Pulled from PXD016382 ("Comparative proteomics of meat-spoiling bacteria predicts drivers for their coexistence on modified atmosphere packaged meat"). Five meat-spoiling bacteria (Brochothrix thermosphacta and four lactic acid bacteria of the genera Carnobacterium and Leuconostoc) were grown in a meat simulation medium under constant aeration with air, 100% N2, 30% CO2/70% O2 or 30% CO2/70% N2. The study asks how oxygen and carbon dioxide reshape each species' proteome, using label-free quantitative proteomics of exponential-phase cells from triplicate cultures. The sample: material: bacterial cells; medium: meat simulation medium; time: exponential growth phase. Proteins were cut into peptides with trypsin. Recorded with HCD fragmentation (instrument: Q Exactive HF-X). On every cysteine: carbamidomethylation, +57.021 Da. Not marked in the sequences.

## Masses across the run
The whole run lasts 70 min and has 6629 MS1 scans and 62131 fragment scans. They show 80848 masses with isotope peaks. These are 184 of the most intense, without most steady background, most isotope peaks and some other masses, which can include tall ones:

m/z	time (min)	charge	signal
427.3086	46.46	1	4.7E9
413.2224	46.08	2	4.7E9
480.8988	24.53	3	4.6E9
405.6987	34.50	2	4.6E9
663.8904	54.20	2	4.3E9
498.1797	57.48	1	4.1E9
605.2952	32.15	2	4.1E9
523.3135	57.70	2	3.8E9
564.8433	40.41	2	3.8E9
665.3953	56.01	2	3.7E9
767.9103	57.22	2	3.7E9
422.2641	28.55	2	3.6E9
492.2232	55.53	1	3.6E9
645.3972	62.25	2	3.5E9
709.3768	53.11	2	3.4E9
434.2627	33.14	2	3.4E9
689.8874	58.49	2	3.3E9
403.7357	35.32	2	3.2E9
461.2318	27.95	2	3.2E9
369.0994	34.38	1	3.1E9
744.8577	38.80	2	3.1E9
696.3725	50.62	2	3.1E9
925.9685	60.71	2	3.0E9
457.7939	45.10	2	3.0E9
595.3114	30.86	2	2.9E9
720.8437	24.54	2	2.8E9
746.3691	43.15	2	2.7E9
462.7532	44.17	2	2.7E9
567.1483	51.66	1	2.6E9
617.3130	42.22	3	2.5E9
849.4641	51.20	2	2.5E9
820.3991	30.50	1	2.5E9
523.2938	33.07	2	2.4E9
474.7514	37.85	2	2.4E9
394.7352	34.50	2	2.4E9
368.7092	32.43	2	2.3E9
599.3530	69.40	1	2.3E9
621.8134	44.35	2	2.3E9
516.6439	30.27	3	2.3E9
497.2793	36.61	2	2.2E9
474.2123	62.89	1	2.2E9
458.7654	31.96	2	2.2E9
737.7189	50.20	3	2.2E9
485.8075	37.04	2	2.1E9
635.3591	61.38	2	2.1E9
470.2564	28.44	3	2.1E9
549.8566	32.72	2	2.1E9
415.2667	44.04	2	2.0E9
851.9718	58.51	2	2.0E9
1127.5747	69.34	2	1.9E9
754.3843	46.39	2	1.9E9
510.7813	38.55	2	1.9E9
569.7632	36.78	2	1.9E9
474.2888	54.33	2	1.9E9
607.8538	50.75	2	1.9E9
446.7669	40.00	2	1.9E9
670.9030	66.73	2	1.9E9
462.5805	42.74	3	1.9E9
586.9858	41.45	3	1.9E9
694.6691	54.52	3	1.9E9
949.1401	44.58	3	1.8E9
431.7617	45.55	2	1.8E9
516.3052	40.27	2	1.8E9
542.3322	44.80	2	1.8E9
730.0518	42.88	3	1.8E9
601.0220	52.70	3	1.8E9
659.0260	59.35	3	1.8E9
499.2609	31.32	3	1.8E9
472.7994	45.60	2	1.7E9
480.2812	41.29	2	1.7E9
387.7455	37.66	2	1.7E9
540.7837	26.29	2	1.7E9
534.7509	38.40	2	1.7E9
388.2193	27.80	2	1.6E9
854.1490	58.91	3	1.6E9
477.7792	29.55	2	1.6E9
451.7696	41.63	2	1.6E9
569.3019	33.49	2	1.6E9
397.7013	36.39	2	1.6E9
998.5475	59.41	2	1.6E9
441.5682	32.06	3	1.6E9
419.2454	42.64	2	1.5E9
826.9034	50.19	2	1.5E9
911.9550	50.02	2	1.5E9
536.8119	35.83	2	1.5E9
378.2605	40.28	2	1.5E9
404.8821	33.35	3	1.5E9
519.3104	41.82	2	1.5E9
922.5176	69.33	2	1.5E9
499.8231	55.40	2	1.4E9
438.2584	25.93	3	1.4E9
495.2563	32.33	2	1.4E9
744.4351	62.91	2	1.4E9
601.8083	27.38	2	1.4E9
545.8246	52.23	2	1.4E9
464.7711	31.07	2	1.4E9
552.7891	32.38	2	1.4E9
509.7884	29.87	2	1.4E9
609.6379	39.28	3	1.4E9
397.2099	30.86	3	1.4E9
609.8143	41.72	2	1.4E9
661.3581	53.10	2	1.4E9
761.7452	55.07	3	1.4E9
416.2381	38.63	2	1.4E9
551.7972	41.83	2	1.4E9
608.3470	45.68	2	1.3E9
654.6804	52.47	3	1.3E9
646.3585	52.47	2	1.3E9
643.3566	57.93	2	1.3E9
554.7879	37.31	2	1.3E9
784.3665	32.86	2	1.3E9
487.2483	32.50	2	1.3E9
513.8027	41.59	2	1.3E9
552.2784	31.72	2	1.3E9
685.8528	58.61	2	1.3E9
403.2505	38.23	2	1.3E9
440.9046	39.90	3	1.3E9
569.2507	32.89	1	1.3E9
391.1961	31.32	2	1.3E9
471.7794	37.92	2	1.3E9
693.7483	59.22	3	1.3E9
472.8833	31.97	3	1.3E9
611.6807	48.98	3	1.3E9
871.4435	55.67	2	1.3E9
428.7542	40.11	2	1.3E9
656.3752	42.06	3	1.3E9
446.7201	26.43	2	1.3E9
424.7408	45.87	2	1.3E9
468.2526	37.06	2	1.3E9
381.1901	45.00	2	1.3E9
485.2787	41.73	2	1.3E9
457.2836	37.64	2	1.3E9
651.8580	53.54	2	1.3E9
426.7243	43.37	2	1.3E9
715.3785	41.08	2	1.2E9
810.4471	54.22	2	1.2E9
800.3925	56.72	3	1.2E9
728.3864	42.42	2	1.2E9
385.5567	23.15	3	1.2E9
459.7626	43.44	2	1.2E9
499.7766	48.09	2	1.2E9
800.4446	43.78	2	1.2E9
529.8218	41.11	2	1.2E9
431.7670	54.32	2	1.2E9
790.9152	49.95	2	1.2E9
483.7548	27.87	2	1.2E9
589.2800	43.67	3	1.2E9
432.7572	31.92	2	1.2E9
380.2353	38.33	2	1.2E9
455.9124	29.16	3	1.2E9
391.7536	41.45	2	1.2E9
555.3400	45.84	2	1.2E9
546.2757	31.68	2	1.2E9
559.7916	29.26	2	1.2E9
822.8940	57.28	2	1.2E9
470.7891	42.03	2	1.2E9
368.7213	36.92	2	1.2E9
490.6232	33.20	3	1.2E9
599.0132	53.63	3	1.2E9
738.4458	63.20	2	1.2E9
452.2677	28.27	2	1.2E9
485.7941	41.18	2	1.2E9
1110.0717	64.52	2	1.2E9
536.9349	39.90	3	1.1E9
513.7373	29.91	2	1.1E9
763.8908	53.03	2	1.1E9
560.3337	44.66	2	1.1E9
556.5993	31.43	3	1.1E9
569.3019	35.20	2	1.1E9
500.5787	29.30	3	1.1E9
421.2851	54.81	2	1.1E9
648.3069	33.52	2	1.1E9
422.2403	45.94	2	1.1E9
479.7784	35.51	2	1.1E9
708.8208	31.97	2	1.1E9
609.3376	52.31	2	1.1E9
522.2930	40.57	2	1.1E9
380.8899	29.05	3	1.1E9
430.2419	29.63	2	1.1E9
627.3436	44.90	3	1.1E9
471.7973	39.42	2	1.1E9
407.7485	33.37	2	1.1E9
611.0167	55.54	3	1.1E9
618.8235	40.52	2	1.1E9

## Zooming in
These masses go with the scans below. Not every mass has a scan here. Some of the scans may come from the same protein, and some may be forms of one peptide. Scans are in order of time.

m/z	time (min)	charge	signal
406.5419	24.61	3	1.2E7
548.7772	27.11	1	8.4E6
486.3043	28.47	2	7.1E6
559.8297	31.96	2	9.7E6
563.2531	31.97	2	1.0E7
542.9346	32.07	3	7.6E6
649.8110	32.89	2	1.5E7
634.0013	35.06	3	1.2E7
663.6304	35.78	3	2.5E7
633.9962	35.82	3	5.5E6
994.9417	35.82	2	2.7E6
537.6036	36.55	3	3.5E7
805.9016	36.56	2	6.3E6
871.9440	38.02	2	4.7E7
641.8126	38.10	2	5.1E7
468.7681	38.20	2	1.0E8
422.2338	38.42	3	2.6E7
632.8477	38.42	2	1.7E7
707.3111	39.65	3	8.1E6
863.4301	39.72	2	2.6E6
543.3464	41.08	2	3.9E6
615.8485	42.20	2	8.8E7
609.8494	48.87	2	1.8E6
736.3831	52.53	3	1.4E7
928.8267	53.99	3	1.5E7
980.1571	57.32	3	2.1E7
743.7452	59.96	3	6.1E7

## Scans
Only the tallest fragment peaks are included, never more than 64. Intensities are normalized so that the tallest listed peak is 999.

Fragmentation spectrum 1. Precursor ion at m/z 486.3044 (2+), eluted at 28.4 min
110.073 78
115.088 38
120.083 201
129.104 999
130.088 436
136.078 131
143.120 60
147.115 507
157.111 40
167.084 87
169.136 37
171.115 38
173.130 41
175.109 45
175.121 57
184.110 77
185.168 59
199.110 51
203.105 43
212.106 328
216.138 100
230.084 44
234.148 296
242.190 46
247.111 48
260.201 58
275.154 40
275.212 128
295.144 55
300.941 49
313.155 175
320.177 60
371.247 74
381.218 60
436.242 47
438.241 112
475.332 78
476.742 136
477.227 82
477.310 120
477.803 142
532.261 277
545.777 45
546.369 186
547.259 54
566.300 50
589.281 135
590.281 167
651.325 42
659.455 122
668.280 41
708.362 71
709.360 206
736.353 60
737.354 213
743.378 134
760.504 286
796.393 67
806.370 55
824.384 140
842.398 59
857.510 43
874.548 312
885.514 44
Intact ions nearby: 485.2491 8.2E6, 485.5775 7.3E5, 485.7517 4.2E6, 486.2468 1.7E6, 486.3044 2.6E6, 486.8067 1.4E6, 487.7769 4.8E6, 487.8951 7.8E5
Fragment annotation: 129.104 y1-H2O; 130.088 y1-NH3; 147.115 y1; 184.110 a2; 212.106 b2; 275.212 y2; 295.144 b3-H2O; 313.155 b3; 475.332 y4; 546.369 y5; 566.300 b6-H2O; 659.455 y6; 760.504 y7; 874.548 y8
Candidates:
- PNTLASIKK (0.99)
Source protein: Veg family protein (RAK27_11460, A0AAW9JVH1)
Looks chimeric with: RYPDGFSK (2+, m/z 485.25): 234.148 y2; 320.177 b2; 381.218 y3; 438.241 y4; 532.261 b4; 589.281 b5; 736.353 b6

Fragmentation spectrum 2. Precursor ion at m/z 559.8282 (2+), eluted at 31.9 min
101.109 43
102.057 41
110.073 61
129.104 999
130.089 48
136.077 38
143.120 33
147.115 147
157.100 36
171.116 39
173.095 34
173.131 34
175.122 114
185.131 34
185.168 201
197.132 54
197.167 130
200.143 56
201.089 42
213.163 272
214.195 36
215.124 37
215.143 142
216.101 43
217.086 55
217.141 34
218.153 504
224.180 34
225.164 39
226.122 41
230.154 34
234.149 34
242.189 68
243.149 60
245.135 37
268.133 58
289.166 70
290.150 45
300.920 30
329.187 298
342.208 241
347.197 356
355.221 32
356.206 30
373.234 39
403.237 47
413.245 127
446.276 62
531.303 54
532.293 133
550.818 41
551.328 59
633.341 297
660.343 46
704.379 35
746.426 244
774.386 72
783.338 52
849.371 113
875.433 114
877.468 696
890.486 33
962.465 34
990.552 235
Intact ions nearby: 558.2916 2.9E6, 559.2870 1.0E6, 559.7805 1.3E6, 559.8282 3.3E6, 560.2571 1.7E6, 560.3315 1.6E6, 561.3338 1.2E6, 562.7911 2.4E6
Fragment annotation: 101.109 a1; 175.122 y1; 214.195 a2; 224.180 b2-H2O; 225.164 b2-NH3; 242.189 b2; 355.221 b3-H2O; 356.206 b3-NH3; 373.234 b3; 532.293 y5; 550.818 prec-H2O 2+; 633.341 y6; 746.426 y7; 877.468 y8; 990.552 y9
Candidates:
- KIMLTAQTGR (0.99)
Source protein: Veg family protein (RAK27_11460, A0AAW9JVH1)

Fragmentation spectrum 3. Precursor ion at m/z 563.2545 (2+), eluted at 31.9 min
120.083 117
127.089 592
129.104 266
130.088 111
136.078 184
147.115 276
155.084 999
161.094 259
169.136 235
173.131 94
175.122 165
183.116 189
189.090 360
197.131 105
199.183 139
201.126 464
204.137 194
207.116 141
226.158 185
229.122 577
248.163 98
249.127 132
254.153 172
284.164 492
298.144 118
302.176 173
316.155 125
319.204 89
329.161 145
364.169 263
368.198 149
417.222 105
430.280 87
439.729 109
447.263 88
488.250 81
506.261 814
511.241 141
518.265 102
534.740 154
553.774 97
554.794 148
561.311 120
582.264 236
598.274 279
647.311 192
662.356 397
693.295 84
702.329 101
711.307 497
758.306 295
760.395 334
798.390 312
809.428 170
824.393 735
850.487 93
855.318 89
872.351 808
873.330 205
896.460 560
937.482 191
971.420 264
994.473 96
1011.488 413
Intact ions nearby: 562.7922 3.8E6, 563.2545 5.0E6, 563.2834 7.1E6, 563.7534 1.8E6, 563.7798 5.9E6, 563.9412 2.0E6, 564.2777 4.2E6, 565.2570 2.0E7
Fragment annotation: 120.083 imm. F; 127.089 a2; 129.104 y1-H2O; 130.088 y1-NH3; 147.115 y1; 155.084 b2; 204.137 y2; 226.158 a3; 254.153 b3; 364.169 y3; 368.198 b4; 511.241 y4; 534.740 y9 2+; 598.274 y5; 758.306 y6; 855.318 y7-NH3; 872.351 y7; 971.420 y8
Candidates:
- GPVNCSFCGK (0.99)
Source protein: ATP-dependent Clp protease ATP-binding subunit ClpX (clpX, A0AAW9K002)
Looks chimeric with: IDSFTNQATK (2+, m/z 562.79): 229.122 b2; 248.163 y2; 316.155 b3; 319.204 y3; 447.263 y4; 561.311 y5; 662.356 y6; 809.428 y7; 896.460 y8; 1011.488 y9

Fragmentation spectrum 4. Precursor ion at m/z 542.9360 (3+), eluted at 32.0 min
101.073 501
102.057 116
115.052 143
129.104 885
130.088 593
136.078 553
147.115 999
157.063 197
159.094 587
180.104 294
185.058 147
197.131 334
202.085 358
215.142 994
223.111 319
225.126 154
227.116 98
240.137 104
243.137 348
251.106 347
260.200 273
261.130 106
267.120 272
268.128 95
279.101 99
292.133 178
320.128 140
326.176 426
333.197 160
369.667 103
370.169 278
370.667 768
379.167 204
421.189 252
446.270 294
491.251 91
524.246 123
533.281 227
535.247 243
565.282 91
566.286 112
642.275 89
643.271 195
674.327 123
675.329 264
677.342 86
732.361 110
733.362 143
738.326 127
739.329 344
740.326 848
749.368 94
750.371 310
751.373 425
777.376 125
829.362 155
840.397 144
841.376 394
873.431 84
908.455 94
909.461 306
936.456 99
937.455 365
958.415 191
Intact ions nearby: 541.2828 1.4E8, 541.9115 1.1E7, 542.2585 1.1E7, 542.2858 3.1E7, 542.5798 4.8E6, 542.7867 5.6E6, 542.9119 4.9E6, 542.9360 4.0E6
Fragment annotation: 130.088 y1-NH3; 136.078 imm. Y; 147.115 y1; 261.130 b2; 491.251 y8 2+
Candidates:
- LM(+15.99)QAADYDVEKAEK (0.60)
Source protein: ATP-dependent Clp protease ATP-binding subunit ClpX (clpX, A0AAW9K002), if the peptide is right

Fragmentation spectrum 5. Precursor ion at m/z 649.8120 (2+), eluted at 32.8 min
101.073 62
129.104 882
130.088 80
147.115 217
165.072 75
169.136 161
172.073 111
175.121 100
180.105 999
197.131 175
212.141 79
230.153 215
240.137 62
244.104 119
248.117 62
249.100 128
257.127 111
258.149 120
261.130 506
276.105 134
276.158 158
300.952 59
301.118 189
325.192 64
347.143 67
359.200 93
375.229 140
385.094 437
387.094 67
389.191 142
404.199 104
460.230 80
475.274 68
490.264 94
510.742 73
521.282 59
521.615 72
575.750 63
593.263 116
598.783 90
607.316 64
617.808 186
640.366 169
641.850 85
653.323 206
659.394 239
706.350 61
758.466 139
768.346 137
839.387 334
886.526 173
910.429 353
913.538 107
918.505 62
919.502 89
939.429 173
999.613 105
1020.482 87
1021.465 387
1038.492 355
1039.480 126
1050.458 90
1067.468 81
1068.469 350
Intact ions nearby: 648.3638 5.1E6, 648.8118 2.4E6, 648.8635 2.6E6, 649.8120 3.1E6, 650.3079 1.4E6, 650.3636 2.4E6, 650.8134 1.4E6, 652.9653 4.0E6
Fragment annotation: 101.073 imm. Q; 129.104 y1-H2O; 130.088 y1-NH3; 147.115 y1; 197.131 b2-CH4SO; 258.149 y2-H2O; 261.130 b2; 276.158 y2; 325.192 b3-CH4SO; 347.143 internal-M(+15.99)QA; 375.229 y3; 389.191 b3; 460.230 b4; 490.264 y4; 510.742 y9-H2O 2+; 593.263 y10 2+; 617.808 prec-CH4SO 2+; 653.323 y5; 768.346 y6; 839.387 y7; 910.429 y8; 1020.482 y9-H2O; 1021.465 y9-NH3; 1038.492 y9
Candidates:
- LM(+15.99)QAADYDVEK (0.99)
Source protein: ATP-dependent Clp protease ATP-binding subunit ClpX (clpX, A0AAW9K002)
Looks chimeric with: NGEIQVGEVAKR (2+, m/z 650.36): 172.073 b2; 175.121 y1; 301.118 b3; 659.394 y6; 758.466 y7; 886.526 y8; 999.613 y9

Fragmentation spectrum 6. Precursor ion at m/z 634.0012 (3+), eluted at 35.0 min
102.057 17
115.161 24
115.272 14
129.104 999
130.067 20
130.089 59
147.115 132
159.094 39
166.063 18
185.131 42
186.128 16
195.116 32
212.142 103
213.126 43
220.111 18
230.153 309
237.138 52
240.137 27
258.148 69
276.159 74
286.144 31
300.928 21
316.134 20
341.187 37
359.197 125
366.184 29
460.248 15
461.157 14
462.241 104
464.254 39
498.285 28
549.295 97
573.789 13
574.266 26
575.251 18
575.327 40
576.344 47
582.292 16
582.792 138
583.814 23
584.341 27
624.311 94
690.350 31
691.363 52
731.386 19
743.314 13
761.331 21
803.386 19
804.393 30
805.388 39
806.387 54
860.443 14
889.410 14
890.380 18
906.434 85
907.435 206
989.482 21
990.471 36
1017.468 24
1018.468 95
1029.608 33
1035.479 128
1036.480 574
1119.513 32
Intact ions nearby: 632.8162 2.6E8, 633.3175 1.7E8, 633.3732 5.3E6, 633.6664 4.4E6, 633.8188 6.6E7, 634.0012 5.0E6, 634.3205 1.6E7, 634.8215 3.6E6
Fragment annotation: 147.115 y1; 258.148 y2-NH3; 498.285 b4; 804.393 b14-NH3 2+; 860.443 y7; 989.482 y8
Candidates:
- RVNQLNGQEDEVELQK as its M+1 isotope (0.55)
Source protein: ATP-dependent Clp protease ATP-binding subunit ClpX (clpX, A0AAW9K002), if the peptide is right

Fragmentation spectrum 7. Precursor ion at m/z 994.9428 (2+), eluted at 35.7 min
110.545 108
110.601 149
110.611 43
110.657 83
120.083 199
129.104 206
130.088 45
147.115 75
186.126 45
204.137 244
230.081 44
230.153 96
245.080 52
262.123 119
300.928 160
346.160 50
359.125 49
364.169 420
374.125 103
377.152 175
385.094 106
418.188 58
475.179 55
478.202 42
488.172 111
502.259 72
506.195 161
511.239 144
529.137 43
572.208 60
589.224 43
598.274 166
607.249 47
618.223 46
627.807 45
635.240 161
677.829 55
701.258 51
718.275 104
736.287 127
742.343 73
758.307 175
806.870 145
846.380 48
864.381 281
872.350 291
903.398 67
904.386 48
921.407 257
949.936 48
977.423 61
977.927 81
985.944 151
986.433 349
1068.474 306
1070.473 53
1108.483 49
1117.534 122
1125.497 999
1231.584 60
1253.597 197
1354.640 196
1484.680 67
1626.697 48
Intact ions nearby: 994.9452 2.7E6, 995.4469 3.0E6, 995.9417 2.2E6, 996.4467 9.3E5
Against scan 3, this peptide measures about 863.38 Da heavier. The peaks in common include scan 3's y1, y2, y3, y4, y5, y6 and y7. Shifted by that mass: scan 3's b3 to 1117.534 (b10 here), b4 to 1231.584 (b11 here).
Fragment annotation: 120.083 imm. F; 129.104 y1-H2O; 130.088 y1-NH3; 147.115 y1; 186.126 y2-H2O; 204.137 y2; 230.081 internal-ND; 230.153 internal-TK; 245.080 internal-DE; 262.123 b2; 346.160 y3-H2O; 359.125 internal-NDE; 364.169 y3; 374.125 internal-DEE; 377.152 b3; 478.202 a4; 488.172 internal-NDEE; 506.195 b4; 511.239 y4; 598.274 y5; 607.249 a5; 635.240 b5; 677.829 y12 2+; 718.275 b6-H2O; 736.287 b6; 742.343 y13 2+; 758.307 y6; 806.870 y14 2+; 846.380 b7-H2O; 864.381 b7; 872.350 y7; 903.398 b8-H2O; 904.386 b8-NH3; 921.407 b8; 985.944 prec-H2O 2+; 986.433 prec-NH3 2+; 1068.474 y9; 1117.534 b10; 1125.497 y10; 1231.584 b11; 1253.597 y11; 1354.640 y12
Candidates:
- FNDEETKGPVNCSFCGK (0.99)
Source protein: ATP-dependent Clp protease ATP-binding subunit ClpX (clpX, A0AAW9K002)

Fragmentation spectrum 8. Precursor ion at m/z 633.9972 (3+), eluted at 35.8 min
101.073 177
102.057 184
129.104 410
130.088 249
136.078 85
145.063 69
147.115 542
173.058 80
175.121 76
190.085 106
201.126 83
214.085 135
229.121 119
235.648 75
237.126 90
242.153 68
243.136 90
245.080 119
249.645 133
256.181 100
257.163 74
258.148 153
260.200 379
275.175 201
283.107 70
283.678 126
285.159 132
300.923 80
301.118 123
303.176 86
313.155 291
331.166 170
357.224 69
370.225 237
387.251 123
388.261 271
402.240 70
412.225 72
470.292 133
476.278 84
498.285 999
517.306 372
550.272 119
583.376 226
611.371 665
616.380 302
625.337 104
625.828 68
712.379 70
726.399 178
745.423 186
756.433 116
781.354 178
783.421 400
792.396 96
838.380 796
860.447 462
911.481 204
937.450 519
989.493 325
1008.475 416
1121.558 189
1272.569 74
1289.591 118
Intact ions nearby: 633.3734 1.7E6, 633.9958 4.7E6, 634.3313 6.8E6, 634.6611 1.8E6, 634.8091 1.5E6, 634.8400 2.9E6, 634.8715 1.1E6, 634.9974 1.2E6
Fragment annotation: 101.073 imm. Q; 102.057 imm. E; 129.104 y1-H2O; 130.088 y1-NH3; 145.063 internal-N(+0.98)G-CO; 147.115 y1; 173.058 internal-N(+0.98)G; 201.126 internal-LN(+0.98)-CO; 229.121 internal-LN(+0.98); 242.153 internal-QL; 243.136 internal-EL; 245.080 internal-ED; 249.645 b4 2+; 256.181 b2; 257.163 y2-H2O; 258.148 y2-NH3; 275.175 y2; 301.118 internal-N(+0.98)GQ; 370.225 b3; 388.261 y3; 470.292 a4; 498.285 b4; 517.306 y4; 550.272 y9-H2O 2+; 583.376 a5; 611.371 b5; 616.380 y5; 726.399 b6; 745.423 y6; 783.421 b7; 860.447 y7; 911.481 b8; 989.493 y8; 1272.569 y11-NH3; 1289.591 y11
Candidates:
- RVNQLN(+0.98)GQEDEVELQK (0.99)
Source protein: ATP-dependent Clp protease ATP-binding subunit ClpX (clpX, A0AAW9K002)

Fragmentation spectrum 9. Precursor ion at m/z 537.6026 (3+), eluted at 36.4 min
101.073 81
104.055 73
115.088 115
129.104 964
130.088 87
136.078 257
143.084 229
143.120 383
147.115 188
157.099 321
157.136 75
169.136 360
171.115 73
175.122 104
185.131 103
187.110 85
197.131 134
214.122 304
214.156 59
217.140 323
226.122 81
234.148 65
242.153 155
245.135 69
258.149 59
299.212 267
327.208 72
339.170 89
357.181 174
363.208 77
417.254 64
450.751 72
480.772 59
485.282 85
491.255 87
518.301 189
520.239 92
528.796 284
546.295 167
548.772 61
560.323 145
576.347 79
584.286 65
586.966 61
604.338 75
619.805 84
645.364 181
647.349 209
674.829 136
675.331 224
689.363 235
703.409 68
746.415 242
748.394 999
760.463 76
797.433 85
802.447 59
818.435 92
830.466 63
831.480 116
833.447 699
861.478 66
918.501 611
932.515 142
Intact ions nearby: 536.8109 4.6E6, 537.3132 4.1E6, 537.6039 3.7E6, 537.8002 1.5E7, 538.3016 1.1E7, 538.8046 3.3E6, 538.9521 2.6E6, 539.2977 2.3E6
Fragment annotation: 101.073 imm. Q; 104.055 imm. M; 129.104 y1-H2O; 130.088 y1-NH3; 136.078 imm. Y; 147.115 y1; 217.140 a2; 245.135 b2; 258.149 y2-H2O; 491.255 y8 2+; 548.772 y9 2+; 584.286 y10 2+; 604.338 y5; 619.805 y11 2+; 674.829 y12-H2O 2+; 675.331 y12-NH3 2+; 703.409 y6; 818.435 y7
Candidates:
- LMQAADYDVEKAEK (0.99)
Source protein: ATP-dependent Clp protease ATP-binding subunit ClpX (clpX, A0AAW9K002)

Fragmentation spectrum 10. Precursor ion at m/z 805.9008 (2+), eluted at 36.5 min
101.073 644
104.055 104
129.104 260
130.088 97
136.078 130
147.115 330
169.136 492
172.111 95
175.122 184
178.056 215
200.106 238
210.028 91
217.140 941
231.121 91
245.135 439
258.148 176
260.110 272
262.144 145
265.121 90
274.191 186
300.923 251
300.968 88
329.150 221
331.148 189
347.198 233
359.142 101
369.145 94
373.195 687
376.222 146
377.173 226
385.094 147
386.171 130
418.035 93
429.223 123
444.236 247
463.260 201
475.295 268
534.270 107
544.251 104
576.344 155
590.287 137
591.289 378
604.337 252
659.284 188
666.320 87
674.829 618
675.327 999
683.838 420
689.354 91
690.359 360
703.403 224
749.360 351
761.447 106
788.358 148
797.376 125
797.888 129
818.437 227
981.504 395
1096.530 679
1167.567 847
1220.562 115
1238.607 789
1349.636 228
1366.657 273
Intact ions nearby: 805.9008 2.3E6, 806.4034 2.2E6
The same neutral mass as scan 9, at another charge and at about the same time. Recurring here: scan 9's b2, y1, y5, y6 and y7.
Fragment annotation: 101.073 imm. Q; 104.055 imm. M; 129.104 y1-H2O; 130.088 y1-NH3; 136.078 imm. Y; 147.115 y1; 172.111 internal-QA-CO; 200.106 internal-QA; 217.140 a2; 245.135 b2; 258.148 y2-H2O; 260.110 internal-MQ; 331.148 internal-MQA; 347.198 y3; 373.195 b3; 386.171 internal-QAAD; 444.236 b4; 475.295 y4; 604.337 y5; 674.829 y12-H2O 2+; 675.327 y12-NH3 2+; 683.838 y12 2+; 703.403 y6; 749.360 y13 2+; 818.437 y7; 981.504 y8; 1096.530 y9; 1167.567 y10; 1238.607 y11; 1349.636 y12-NH3; 1366.657 y12
Candidates:
- LMQAADYDVEKAEK (0.99)
Source protein: ATP-dependent Clp protease ATP-binding subunit ClpX (clpX, A0AAW9K002)

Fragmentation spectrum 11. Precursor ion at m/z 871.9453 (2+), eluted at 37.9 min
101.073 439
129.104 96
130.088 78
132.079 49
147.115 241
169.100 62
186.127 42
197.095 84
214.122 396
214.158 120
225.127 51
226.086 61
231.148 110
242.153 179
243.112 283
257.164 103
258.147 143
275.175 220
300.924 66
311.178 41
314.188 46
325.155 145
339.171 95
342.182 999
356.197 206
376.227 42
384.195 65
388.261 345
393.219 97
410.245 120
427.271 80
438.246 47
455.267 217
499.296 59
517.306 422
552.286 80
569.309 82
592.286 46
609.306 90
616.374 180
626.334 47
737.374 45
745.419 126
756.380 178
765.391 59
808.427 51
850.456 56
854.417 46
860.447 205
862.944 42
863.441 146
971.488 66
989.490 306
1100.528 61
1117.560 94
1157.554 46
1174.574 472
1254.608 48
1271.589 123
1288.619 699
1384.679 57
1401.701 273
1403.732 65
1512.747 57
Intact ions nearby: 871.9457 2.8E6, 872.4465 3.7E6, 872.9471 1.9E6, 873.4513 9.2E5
Compared with scan 8, the neutral mass is about 157.09 Da lighter. Shared peaks include scan 8's y1, y2, y3, y4, y5, y6, y7 and y8. Moved by the same mass: scan 8's b6 to 569.309 (b5 here), b7 to 626.334 (b6 here).
Fragment annotation: 101.073 imm. Q; 129.104 y1-H2O; 130.088 y1-NH3; 147.115 y1; 186.127 a2; 197.095 b2-NH3; 214.122 b2; 214.158 internal-QL-CO; 242.153 internal-QL; 243.112 internal-NQ; 257.164 y2-H2O; 258.147 y2-NH3; 275.175 y2; 314.188 a3; 325.155 b3-NH3; 342.182 b3; 356.197 internal-NQL; 388.261 y3; 427.271 a4; 455.267 b4; 499.296 y4-H2O; 517.306 y4; 552.286 b5-NH3; 569.309 b5; 609.306 b6-NH3; 616.374 y5; 626.334 b6; 737.374 b7-NH3; 745.419 y6; 756.380 y13-H2O 2+; 765.391 y13 2+; 860.447 y7; 862.944 prec-H2O 2+; 971.488 y8-H2O; 989.490 y8; 1100.528 y9-NH3; 1117.560 y9; 1157.554 y10-NH3; 1174.574 y10; 1271.589 y11-NH3; 1288.619 y11; 1384.679 y12-NH3; 1401.701 y12; 1512.747 y13-NH3
Candidates:
- VNQLNGQEDEVELQK (0.99)
Source protein: ATP-dependent Clp protease ATP-binding subunit ClpX (clpX, A0AAW9K002)

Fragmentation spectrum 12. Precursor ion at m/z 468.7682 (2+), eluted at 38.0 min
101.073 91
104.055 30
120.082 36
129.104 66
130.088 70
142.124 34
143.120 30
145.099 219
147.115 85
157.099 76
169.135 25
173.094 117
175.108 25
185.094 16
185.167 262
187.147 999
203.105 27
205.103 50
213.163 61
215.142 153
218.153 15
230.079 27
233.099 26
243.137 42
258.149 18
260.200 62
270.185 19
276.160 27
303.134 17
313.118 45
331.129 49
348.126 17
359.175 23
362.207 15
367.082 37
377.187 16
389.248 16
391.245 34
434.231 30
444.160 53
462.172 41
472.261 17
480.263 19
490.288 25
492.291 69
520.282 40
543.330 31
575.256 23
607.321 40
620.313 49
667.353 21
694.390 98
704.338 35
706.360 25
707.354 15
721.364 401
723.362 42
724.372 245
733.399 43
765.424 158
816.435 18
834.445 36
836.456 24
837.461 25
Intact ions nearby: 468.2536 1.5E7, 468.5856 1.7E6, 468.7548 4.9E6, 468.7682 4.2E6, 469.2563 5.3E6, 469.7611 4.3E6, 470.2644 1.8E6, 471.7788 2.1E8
Fragment annotation: 120.082 imm. F; 129.104 y1-H2O; 130.088 y1-NH3; 147.115 y1; 185.167 a2; 213.163 b2; 270.185 b3; 362.207 y3; 520.282 y5; 667.353 y6; 706.360 y7-H2O; 707.354 y7-NH3; 724.372 y7; 837.461 y8
Candidates:
- VIGFGTNTK (0.99)
Source protein: ATP-dependent Clp protease ATP-binding subunit ClpX (clpX, A0AAW9K002)
Looks chimeric with: TTIWTGEK (2+, m/z 468.25): 203.105 b2; 276.160 y2; 434.231 y4; 620.313 y5; 733.399 y6; 834.445 y7

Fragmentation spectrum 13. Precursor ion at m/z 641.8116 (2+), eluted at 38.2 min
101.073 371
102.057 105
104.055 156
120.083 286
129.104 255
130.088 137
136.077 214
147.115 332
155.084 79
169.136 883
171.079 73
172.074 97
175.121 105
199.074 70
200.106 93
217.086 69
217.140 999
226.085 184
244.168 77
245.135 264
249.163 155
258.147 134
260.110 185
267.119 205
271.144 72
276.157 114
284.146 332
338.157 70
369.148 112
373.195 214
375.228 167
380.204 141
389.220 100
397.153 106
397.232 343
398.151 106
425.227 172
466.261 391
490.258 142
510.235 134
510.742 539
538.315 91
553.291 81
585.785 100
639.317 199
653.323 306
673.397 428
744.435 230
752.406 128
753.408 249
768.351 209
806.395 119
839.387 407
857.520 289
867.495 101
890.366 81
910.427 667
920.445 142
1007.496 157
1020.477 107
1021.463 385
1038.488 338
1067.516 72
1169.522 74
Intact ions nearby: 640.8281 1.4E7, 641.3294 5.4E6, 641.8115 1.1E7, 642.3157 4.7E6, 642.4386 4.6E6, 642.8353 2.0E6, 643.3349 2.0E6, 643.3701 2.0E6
Relative to scan 5, the neutral mass is about 16.00 Da lighter. Recurring here: scan 5's y2, y3, y4, y5, y6, y7, y8 and y9. Moved by the same mass: scan 5's b2 to 245.135, b3 to 373.195.
Fragment annotation: 101.073 imm. Q; 102.057 imm. E; 104.055 imm. M; 129.104 y1-H2O; 130.088 y1-NH3; 136.077 imm. Y; 147.115 y1; 200.106 internal-QA; 217.140 a2; 245.135 b2; 258.147 y2-H2O; 260.110 internal-MQ; 271.144 internal-QAA; 276.157 y2; 373.195 b3; 375.228 y3; 490.258 y4; 510.742 y9-H2O 2+; 653.323 y5; 768.351 y6; 839.387 y7; 910.427 y8; 1020.477 y9-H2O; 1021.463 y9-NH3; 1038.488 y9; 1169.522 y10
Candidates:
- LMQAADYDVEK (0.99)
Source protein: ATP-dependent Clp protease ATP-binding subunit ClpX (clpX, A0AAW9K002)

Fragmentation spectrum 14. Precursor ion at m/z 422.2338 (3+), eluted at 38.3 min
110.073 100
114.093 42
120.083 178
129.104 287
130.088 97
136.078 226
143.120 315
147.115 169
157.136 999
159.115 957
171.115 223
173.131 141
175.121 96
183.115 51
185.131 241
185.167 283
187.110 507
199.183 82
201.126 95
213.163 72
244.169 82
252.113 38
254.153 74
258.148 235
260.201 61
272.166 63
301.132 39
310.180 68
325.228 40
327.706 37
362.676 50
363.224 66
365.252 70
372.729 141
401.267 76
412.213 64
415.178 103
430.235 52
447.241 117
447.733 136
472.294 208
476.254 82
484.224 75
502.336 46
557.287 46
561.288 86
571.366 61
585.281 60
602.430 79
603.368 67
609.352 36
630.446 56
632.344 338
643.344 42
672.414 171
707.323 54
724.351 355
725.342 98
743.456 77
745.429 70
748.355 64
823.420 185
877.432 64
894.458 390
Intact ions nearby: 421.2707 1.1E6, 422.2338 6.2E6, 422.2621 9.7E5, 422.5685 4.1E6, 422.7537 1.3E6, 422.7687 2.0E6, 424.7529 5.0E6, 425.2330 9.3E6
Fragment annotation: 110.073 imm. H; 129.104 y1-H2O; 130.088 y1-NH3; 136.078 imm. Y; 147.115 y1; 157.136 a2; 185.131 b2; 244.169 a3; 254.153 b3-H2O; 258.148 internal-SVA; 272.166 b3; 310.180 y2; 362.676 y5 2+; 412.213 y6 2+; 415.178 internal-YNH; 447.241 y3; 447.733 y7 2+; 561.288 y4; 707.323 y5-NH3; 724.351 y5; 823.420 y6; 877.432 y7-NH3; 894.458 y7
Candidates:
- ALSVAVYNHYK (0.99)
Source protein: ATP-dependent Clp protease ATP-binding subunit ClpX (clpX, A0AAW9K002)

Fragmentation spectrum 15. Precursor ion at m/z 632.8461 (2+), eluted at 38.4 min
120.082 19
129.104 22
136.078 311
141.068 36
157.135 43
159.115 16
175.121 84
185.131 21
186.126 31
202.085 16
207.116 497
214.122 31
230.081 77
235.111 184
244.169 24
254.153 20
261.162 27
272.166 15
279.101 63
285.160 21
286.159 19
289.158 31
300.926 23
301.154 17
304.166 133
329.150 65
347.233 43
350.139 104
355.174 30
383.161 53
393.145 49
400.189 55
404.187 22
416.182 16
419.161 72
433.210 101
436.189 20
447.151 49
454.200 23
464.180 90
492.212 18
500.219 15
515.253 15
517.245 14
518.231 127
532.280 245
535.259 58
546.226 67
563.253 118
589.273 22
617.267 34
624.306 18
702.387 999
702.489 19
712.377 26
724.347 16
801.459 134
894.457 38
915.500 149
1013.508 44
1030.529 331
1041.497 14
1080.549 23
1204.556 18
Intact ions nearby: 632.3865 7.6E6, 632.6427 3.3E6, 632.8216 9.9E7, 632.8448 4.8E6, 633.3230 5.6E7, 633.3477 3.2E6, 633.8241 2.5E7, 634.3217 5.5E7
Same neutral mass as scan 14, at another charge and at about the same time. The peaks in common include scan 14's b2, b3, y5 and y7.
Fragment annotation: 129.104 y1-H2O; 136.078 imm. Y; 157.135 a2; 185.131 b2; 244.169 a3; 254.153 b3-H2O; 272.166 b3; 532.280 y9-NH3 2+; 724.347 y5; 894.457 y7; 1080.549 y9
Candidates:
- ALSVAVYNHYK (0.60)
Source protein: ATP-dependent Clp protease ATP-binding subunit ClpX (clpX, A0AAW9K002), if the peptide is right
Looks chimeric with: AYDNVAVVEER (2+, m/z 632.82): 175.121 y1; 235.111 b2; 304.166 y2; 350.139 b3; 433.210 y3; 464.180 b4; 563.253 b5; 702.387 y6; 801.459 y7; 915.500 y8; 1030.529 y9

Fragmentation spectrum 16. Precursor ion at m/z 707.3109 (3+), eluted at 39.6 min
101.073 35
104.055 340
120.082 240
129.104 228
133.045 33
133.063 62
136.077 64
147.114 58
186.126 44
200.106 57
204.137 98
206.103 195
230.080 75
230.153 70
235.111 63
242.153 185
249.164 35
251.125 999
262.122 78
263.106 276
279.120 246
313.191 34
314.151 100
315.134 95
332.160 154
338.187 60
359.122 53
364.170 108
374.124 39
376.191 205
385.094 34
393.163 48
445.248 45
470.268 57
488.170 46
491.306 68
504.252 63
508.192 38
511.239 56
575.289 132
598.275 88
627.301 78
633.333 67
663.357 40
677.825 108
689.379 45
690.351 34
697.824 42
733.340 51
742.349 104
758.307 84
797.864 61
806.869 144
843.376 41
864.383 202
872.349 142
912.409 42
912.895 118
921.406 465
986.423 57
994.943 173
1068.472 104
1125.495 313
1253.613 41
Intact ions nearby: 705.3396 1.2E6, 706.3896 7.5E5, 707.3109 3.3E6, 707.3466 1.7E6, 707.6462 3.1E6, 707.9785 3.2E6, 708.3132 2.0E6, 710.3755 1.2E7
Against scan 7, this peptide measures about 131.04 Da heavier. The peaks in common include that scan's y5, y6, y7, y9, y10, y12 2+, y13 2+ and y14 2+. Shifted by that mass: that scan's b2 to 393.163 (b3 here), b3 to 508.192 (b4 here).
Fragment annotation: 104.055 imm. M; 120.082 imm. F; 129.104 y1-H2O; 133.045 imm. C(cam); 147.114 y1; 186.126 y2-H2O; 204.137 y2; 230.080 internal-ND; 230.153 internal-TK; 235.111 internal-SF; 251.125 a2; 262.122 internal-FN; 279.120 b2; 359.122 internal-NDE; 364.170 y3; 374.124 internal-DEE; 393.163 b3; 488.170 internal-NDEE; 508.192 b4; 511.239 y4; 598.275 y5; 627.301 y11 2+; 677.825 y12 2+; 733.340 y13-H2O 2+; 742.349 y13 2+; 758.307 y6; 797.864 y14-H2O 2+; 806.869 y14 2+; 864.383 y15 2+; 872.349 y7; 912.895 y16-NH3 2+; 921.406 y16 2+; 986.423 y17-NH3 2+; 994.943 y17 2+; 1068.472 y9; 1125.495 y10
Candidates:
- MFNDEETKGPVNCSFCGK (0.99)
Source protein: ATP-dependent Clp protease ATP-binding subunit ClpX (clpX, A0AAW9K002)

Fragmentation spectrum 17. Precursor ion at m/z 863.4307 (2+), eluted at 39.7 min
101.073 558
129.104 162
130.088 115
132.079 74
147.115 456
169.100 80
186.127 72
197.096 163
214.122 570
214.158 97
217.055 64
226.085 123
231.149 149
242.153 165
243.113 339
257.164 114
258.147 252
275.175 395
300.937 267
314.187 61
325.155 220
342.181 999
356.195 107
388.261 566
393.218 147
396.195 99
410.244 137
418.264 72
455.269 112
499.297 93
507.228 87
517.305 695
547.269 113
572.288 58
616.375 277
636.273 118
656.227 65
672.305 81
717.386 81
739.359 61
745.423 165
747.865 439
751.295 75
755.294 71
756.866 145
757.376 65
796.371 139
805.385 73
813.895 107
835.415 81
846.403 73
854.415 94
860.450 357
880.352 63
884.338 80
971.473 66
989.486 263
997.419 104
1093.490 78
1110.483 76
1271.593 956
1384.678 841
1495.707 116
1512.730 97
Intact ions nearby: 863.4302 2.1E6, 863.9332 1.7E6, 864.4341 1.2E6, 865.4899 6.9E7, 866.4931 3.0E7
Fragment annotation: 101.073 imm. Q; 129.104 y1-H2O; 130.088 y1-NH3; 147.115 y1; 186.127 a2; 197.096 b2-NH3; 214.122 b2; 214.158 internal-QL-CO; 242.153 internal-QL; 243.113 internal-NQ; 257.164 y2-H2O; 258.147 y2-NH3; 275.175 y2; 314.187 a3; 325.155 b3-NH3; 342.181 b3; 356.195 internal-NQL; 388.261 y3; 396.195 internal-QLN(-17.03)G; 455.269 b4; 499.297 y4-H2O; 517.305 y4; 616.375 y5; 745.423 y6; 747.865 y13-H2O 2+; 756.866 y13 2+; 805.385 y14-NH3 2+; 813.895 y14 2+; 860.450 y7; 971.473 y8-H2O; 989.486 y8; 1110.483 b10; 1271.593 y11; 1384.678 y12; 1495.707 y13-NH3; 1512.730 y13
Candidates:
- VNQLN(-17.03)GQEDEVELQK (0.50)
- VNQLNGQ(-17.03)EDEVELQK (0.25)
The fragments leave the site open.
Source protein: ATP-dependent Clp protease ATP-binding subunit ClpX (clpX, A0AAW9K002), if the peptide is right

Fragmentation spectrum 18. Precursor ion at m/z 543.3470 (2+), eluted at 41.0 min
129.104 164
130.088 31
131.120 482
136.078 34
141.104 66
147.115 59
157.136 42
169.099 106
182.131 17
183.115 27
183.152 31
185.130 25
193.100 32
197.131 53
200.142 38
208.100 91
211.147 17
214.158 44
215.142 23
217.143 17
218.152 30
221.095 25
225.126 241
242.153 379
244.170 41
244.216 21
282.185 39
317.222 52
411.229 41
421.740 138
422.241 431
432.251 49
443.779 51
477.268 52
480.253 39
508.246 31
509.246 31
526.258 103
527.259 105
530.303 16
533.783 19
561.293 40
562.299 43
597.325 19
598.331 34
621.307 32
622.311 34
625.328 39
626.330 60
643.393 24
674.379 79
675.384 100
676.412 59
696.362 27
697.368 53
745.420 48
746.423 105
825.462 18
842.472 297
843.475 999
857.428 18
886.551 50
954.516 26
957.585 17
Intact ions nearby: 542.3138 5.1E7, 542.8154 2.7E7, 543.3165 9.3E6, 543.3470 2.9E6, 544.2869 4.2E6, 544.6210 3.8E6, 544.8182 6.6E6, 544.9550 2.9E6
Fragment annotation: 129.104 y1-H2O; 130.088 y1-NH3; 136.078 imm. Y; 147.115 y1; 182.131 b2-H2O; 183.115 b2-NH3; 200.142 b2; 244.170 y2; 443.779 y8 2+; 676.412 y6; 886.551 y8; 957.585 y9
Candidates:
- KAPIYGVLPK (0.90)
Source protein: YqgU-like 6-bladed beta-propeller domain-containing protein (RAK27_06250, A0AAW9JRM1)

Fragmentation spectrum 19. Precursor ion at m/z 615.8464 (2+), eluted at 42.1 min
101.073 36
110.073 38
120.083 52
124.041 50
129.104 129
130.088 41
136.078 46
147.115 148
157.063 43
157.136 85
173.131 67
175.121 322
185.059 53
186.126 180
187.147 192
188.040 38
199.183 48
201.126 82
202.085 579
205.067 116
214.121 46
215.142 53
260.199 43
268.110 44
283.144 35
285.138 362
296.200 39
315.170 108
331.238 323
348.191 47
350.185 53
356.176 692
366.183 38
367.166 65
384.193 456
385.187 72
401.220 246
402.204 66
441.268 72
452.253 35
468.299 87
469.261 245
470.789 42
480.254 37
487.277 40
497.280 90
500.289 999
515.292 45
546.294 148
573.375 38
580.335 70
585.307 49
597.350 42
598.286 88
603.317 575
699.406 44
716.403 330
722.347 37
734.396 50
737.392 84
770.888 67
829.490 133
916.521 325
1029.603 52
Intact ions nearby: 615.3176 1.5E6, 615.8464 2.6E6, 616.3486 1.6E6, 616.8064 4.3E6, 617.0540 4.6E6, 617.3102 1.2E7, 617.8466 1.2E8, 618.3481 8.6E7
Fragment annotation: 129.104 y1-H2O; 130.088 y1-NH3; 147.115 y1; 185.059 b2-NH3; 186.126 y2-H2O; 202.085 b2; 315.170 b3; 348.191 y4; 384.193 b4-H2O; 402.204 b4; 497.280 b5-H2O; 515.292 b5; 546.294 y6; 585.307 y7-H2O; 603.317 y7; 716.403 y8; 829.490 y9; 916.521 y10; 1029.603 y11
Candidates:
- SNISLIGPTGSGK (0.99)
Source protein: ATP-dependent Clp protease ATP-binding subunit ClpX (clpX, A0AAW9K002)

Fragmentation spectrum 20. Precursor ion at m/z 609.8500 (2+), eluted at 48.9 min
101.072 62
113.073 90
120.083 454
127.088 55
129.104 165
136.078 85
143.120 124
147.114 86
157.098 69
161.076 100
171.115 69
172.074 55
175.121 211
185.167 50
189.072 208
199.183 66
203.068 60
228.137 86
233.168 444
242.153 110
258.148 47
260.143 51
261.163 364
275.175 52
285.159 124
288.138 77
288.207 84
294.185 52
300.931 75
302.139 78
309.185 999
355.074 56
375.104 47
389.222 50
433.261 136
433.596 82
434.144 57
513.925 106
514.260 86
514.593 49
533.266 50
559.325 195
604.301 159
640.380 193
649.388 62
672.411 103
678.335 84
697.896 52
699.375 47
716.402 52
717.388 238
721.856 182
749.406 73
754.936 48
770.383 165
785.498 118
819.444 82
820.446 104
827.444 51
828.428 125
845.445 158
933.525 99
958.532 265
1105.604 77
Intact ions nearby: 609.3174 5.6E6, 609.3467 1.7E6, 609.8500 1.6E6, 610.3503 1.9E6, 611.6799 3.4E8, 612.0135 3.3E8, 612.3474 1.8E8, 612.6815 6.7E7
Fragment annotation: 101.072 imm. Q; 120.083 imm. F; 129.104 y1-H2O; 147.114 y1; 233.168 a2; 258.148 y2-NH3; 261.163 b2; 275.175 y2; 389.222 internal-FIQ; 533.266 y4; 604.301 y5; 699.375 y6-H2O; 717.388 y6; 827.444 y7-H2O; 828.428 y7-NH3; 845.445 y7; 958.532 y8; 1105.604 y9
Candidates:
- IFIQLAEEQK (0.99)
Source protein: YqgU-like 6-bladed beta-propeller domain-containing protein (RAK27_06250, A0AAW9JRM1)

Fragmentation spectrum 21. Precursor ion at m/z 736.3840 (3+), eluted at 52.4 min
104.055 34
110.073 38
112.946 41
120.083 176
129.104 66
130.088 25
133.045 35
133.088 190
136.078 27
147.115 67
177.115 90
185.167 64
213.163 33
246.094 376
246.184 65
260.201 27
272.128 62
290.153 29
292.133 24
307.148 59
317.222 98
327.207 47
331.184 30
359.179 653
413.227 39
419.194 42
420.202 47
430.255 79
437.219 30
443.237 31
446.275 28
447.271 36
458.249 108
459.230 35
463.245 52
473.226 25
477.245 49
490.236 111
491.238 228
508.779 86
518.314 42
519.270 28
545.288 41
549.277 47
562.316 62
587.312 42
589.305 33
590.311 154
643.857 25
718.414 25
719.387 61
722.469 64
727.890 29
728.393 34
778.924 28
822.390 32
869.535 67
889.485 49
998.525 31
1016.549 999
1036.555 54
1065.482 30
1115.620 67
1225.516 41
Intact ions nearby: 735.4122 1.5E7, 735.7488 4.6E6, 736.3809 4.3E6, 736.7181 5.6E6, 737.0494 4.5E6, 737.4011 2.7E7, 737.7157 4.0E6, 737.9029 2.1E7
Fragment annotation: 120.083 imm. F; 129.104 y1-H2O; 130.088 y1-NH3; 133.045 imm. C(cam); 147.115 y1; 307.148 y2; 549.277 y4; 722.469 b8; 822.390 y6; 869.535 b9; 1065.482 y8; 1225.516 y9
Candidates:
- KIVAGPGVFICNECIELCK (0.90)
Source protein: ATP-dependent Clp protease ATP-binding subunit ClpX (clpX, A0AAW9K002)

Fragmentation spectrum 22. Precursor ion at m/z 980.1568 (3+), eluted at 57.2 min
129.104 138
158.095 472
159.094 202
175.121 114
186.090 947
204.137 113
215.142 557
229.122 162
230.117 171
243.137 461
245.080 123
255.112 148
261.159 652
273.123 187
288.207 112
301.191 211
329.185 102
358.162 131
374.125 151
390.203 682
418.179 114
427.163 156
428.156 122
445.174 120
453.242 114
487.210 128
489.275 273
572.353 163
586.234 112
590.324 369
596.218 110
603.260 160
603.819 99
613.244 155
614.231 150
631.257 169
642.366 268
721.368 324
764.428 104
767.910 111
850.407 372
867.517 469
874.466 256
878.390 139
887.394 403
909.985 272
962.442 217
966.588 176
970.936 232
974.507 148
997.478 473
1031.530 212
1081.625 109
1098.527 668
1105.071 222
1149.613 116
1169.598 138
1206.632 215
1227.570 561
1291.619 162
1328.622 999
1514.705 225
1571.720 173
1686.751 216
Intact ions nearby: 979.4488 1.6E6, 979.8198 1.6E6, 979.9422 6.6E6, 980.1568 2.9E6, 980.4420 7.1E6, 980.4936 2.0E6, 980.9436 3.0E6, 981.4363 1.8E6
Fragment annotation: 158.095 y1-NH3; 175.121 y1; 215.142 a2; 243.137 b2; 288.207 y2; 374.125 internal-DEE; 453.242 b4-H2O; 487.210 internal-IDEE; 642.366 y5; 764.428 y13 2+; 867.517 y7; 874.466 y15 2+; 909.985 y16 2+; 966.588 y8; 974.507 y17 2+; 1031.530 y18 2+; 1105.071 y19 2+; 1169.598 y20 2+; 1291.619 y22 2+
Candidates:
- EIIDEEFNEAGYGEFLDVPKPQEIR as its M+1 isotope (0.99)
Source protein: ATP-dependent Clp protease ATP-binding subunit ClpX (clpX, A0AAW9K002)

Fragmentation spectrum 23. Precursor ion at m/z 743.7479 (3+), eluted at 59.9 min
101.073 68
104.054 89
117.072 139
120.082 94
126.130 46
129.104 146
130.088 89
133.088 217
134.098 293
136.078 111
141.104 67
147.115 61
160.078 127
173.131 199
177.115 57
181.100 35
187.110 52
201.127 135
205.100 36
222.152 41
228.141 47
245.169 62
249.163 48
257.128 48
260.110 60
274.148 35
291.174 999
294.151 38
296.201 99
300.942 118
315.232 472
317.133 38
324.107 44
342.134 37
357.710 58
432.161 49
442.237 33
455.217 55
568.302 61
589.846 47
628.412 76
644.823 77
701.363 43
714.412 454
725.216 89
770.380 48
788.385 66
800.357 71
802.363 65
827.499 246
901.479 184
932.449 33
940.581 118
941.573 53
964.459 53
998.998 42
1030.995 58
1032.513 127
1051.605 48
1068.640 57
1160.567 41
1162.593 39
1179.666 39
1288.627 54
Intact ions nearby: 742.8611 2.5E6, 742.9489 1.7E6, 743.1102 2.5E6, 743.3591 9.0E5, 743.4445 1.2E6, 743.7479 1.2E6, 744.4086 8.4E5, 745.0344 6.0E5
Fragment annotation: 101.073 imm. Q; 104.054 imm. M; 129.104 y1-H2O; 130.088 y1-NH3; 147.115 y1; 342.134 internal-PED; 357.710 y6 2+; 442.237 b8-H2O 2+; 455.217 internal-IPED; 568.302 internal-PEDLL; 589.846 y10-H2O 2+; 644.823 b11 2+; 701.363 b12 2+; 714.412 y6; 770.380 b7-H2O; 788.385 b7; 827.499 y7; 901.479 b8; 940.581 y8; 1032.513 b9; 1051.605 y9-NH3; 1068.640 y9; 1160.567 b10; 1179.666 y10-NH3; 1288.627 b11
Candidates:
- KIDESQSLMQQIIPEDLLK as its M+1 isotope (0.90)
Source protein: ATP-dependent Clp protease ATP-binding subunit ClpX (clpX, A0AAW9K002)

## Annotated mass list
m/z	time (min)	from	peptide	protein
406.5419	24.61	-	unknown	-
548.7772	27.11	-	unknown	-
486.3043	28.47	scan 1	PNTLASIKK	Veg family protein (A0AAW9JVH1)
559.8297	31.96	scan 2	KIMLTAQTGR	Veg family protein (A0AAW9JVH1)
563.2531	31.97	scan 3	GPVNCSFCGK	clpX
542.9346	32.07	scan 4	LM(+15.99)QAADYDVEKAEK (uncertain)	clpX, if the peptide is right
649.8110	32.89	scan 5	LM(+15.99)QAADYDVEK	clpX
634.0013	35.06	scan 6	RVNQLNGQEDEVELQK as its M+1 isotope (uncertain)	clpX, if the peptide is right
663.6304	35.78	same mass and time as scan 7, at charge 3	FNDEETKGPVNCSFCGK	clpX
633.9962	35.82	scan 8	RVNQLN(+0.98)GQEDEVELQK	clpX
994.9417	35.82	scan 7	FNDEETKGPVNCSFCGK	clpX
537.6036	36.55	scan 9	LMQAADYDVEKAEK	clpX
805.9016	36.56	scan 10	LMQAADYDVEKAEK	clpX
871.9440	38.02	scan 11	VNQLNGQEDEVELQK	clpX
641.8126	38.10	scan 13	LMQAADYDVEK	clpX
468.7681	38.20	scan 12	VIGFGTNTK	clpX
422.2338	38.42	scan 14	ALSVAVYNHYK	clpX
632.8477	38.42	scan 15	ALSVAVYNHYK (uncertain)	clpX, if the peptide is right
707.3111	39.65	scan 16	MFNDEETKGPVNCSFCGK	clpX
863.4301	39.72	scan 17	VNQLN(-17.03)GQEDEVELQK (only a guess)	clpX, if the peptide is right
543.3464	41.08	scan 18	KAPIYGVLPK	YqgU-like 6-bladed beta-propeller domain-containing protein (A0AAW9JRM1)
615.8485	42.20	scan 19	SNISLIGPTGSGK	clpX
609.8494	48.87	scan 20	IFIQLAEEQK	YqgU-like 6-bladed beta-propeller domain-containing protein (A0AAW9JRM1)
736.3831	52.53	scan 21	KIVAGPGVFICNECIELCK	clpX
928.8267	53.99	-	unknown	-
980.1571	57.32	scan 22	EIIDEEFNEAGYGEFLDVPKPQEIR as its M+1 isotope	clpX
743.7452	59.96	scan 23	KIDESQSLMQQIIPEDLLK as its M+1 isotope	clpX

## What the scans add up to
- Scans 1 and 2: 2 peptides of Veg family protein (RAK27_11460, A0AAW9JVH1). These scans cover residues 2-10 and 19-28 of its 85 residues.
- Scans 3, 5, 7, 8, 9, 10, 11, 12, 13, 14, 16, 19, 21, 22 and 23: 13 peptides of ATP-dependent Clp protease ATP-binding subunit ClpX (clpX, A0AAW9K002). These scans cover residues 1-18, 25-68, 84-123, 163-176 and 264-291 of its 414 residues. Scans 4, 6, 15 and 17 may belong here too.
- Scans 18 and 20: 2 peptides of YqgU-like 6-bladed beta-propeller domain-containing protein (RAK27_06250, A0AAW9JRM1). These scans cover residues 109-118 and 288-297 of its 372 residues.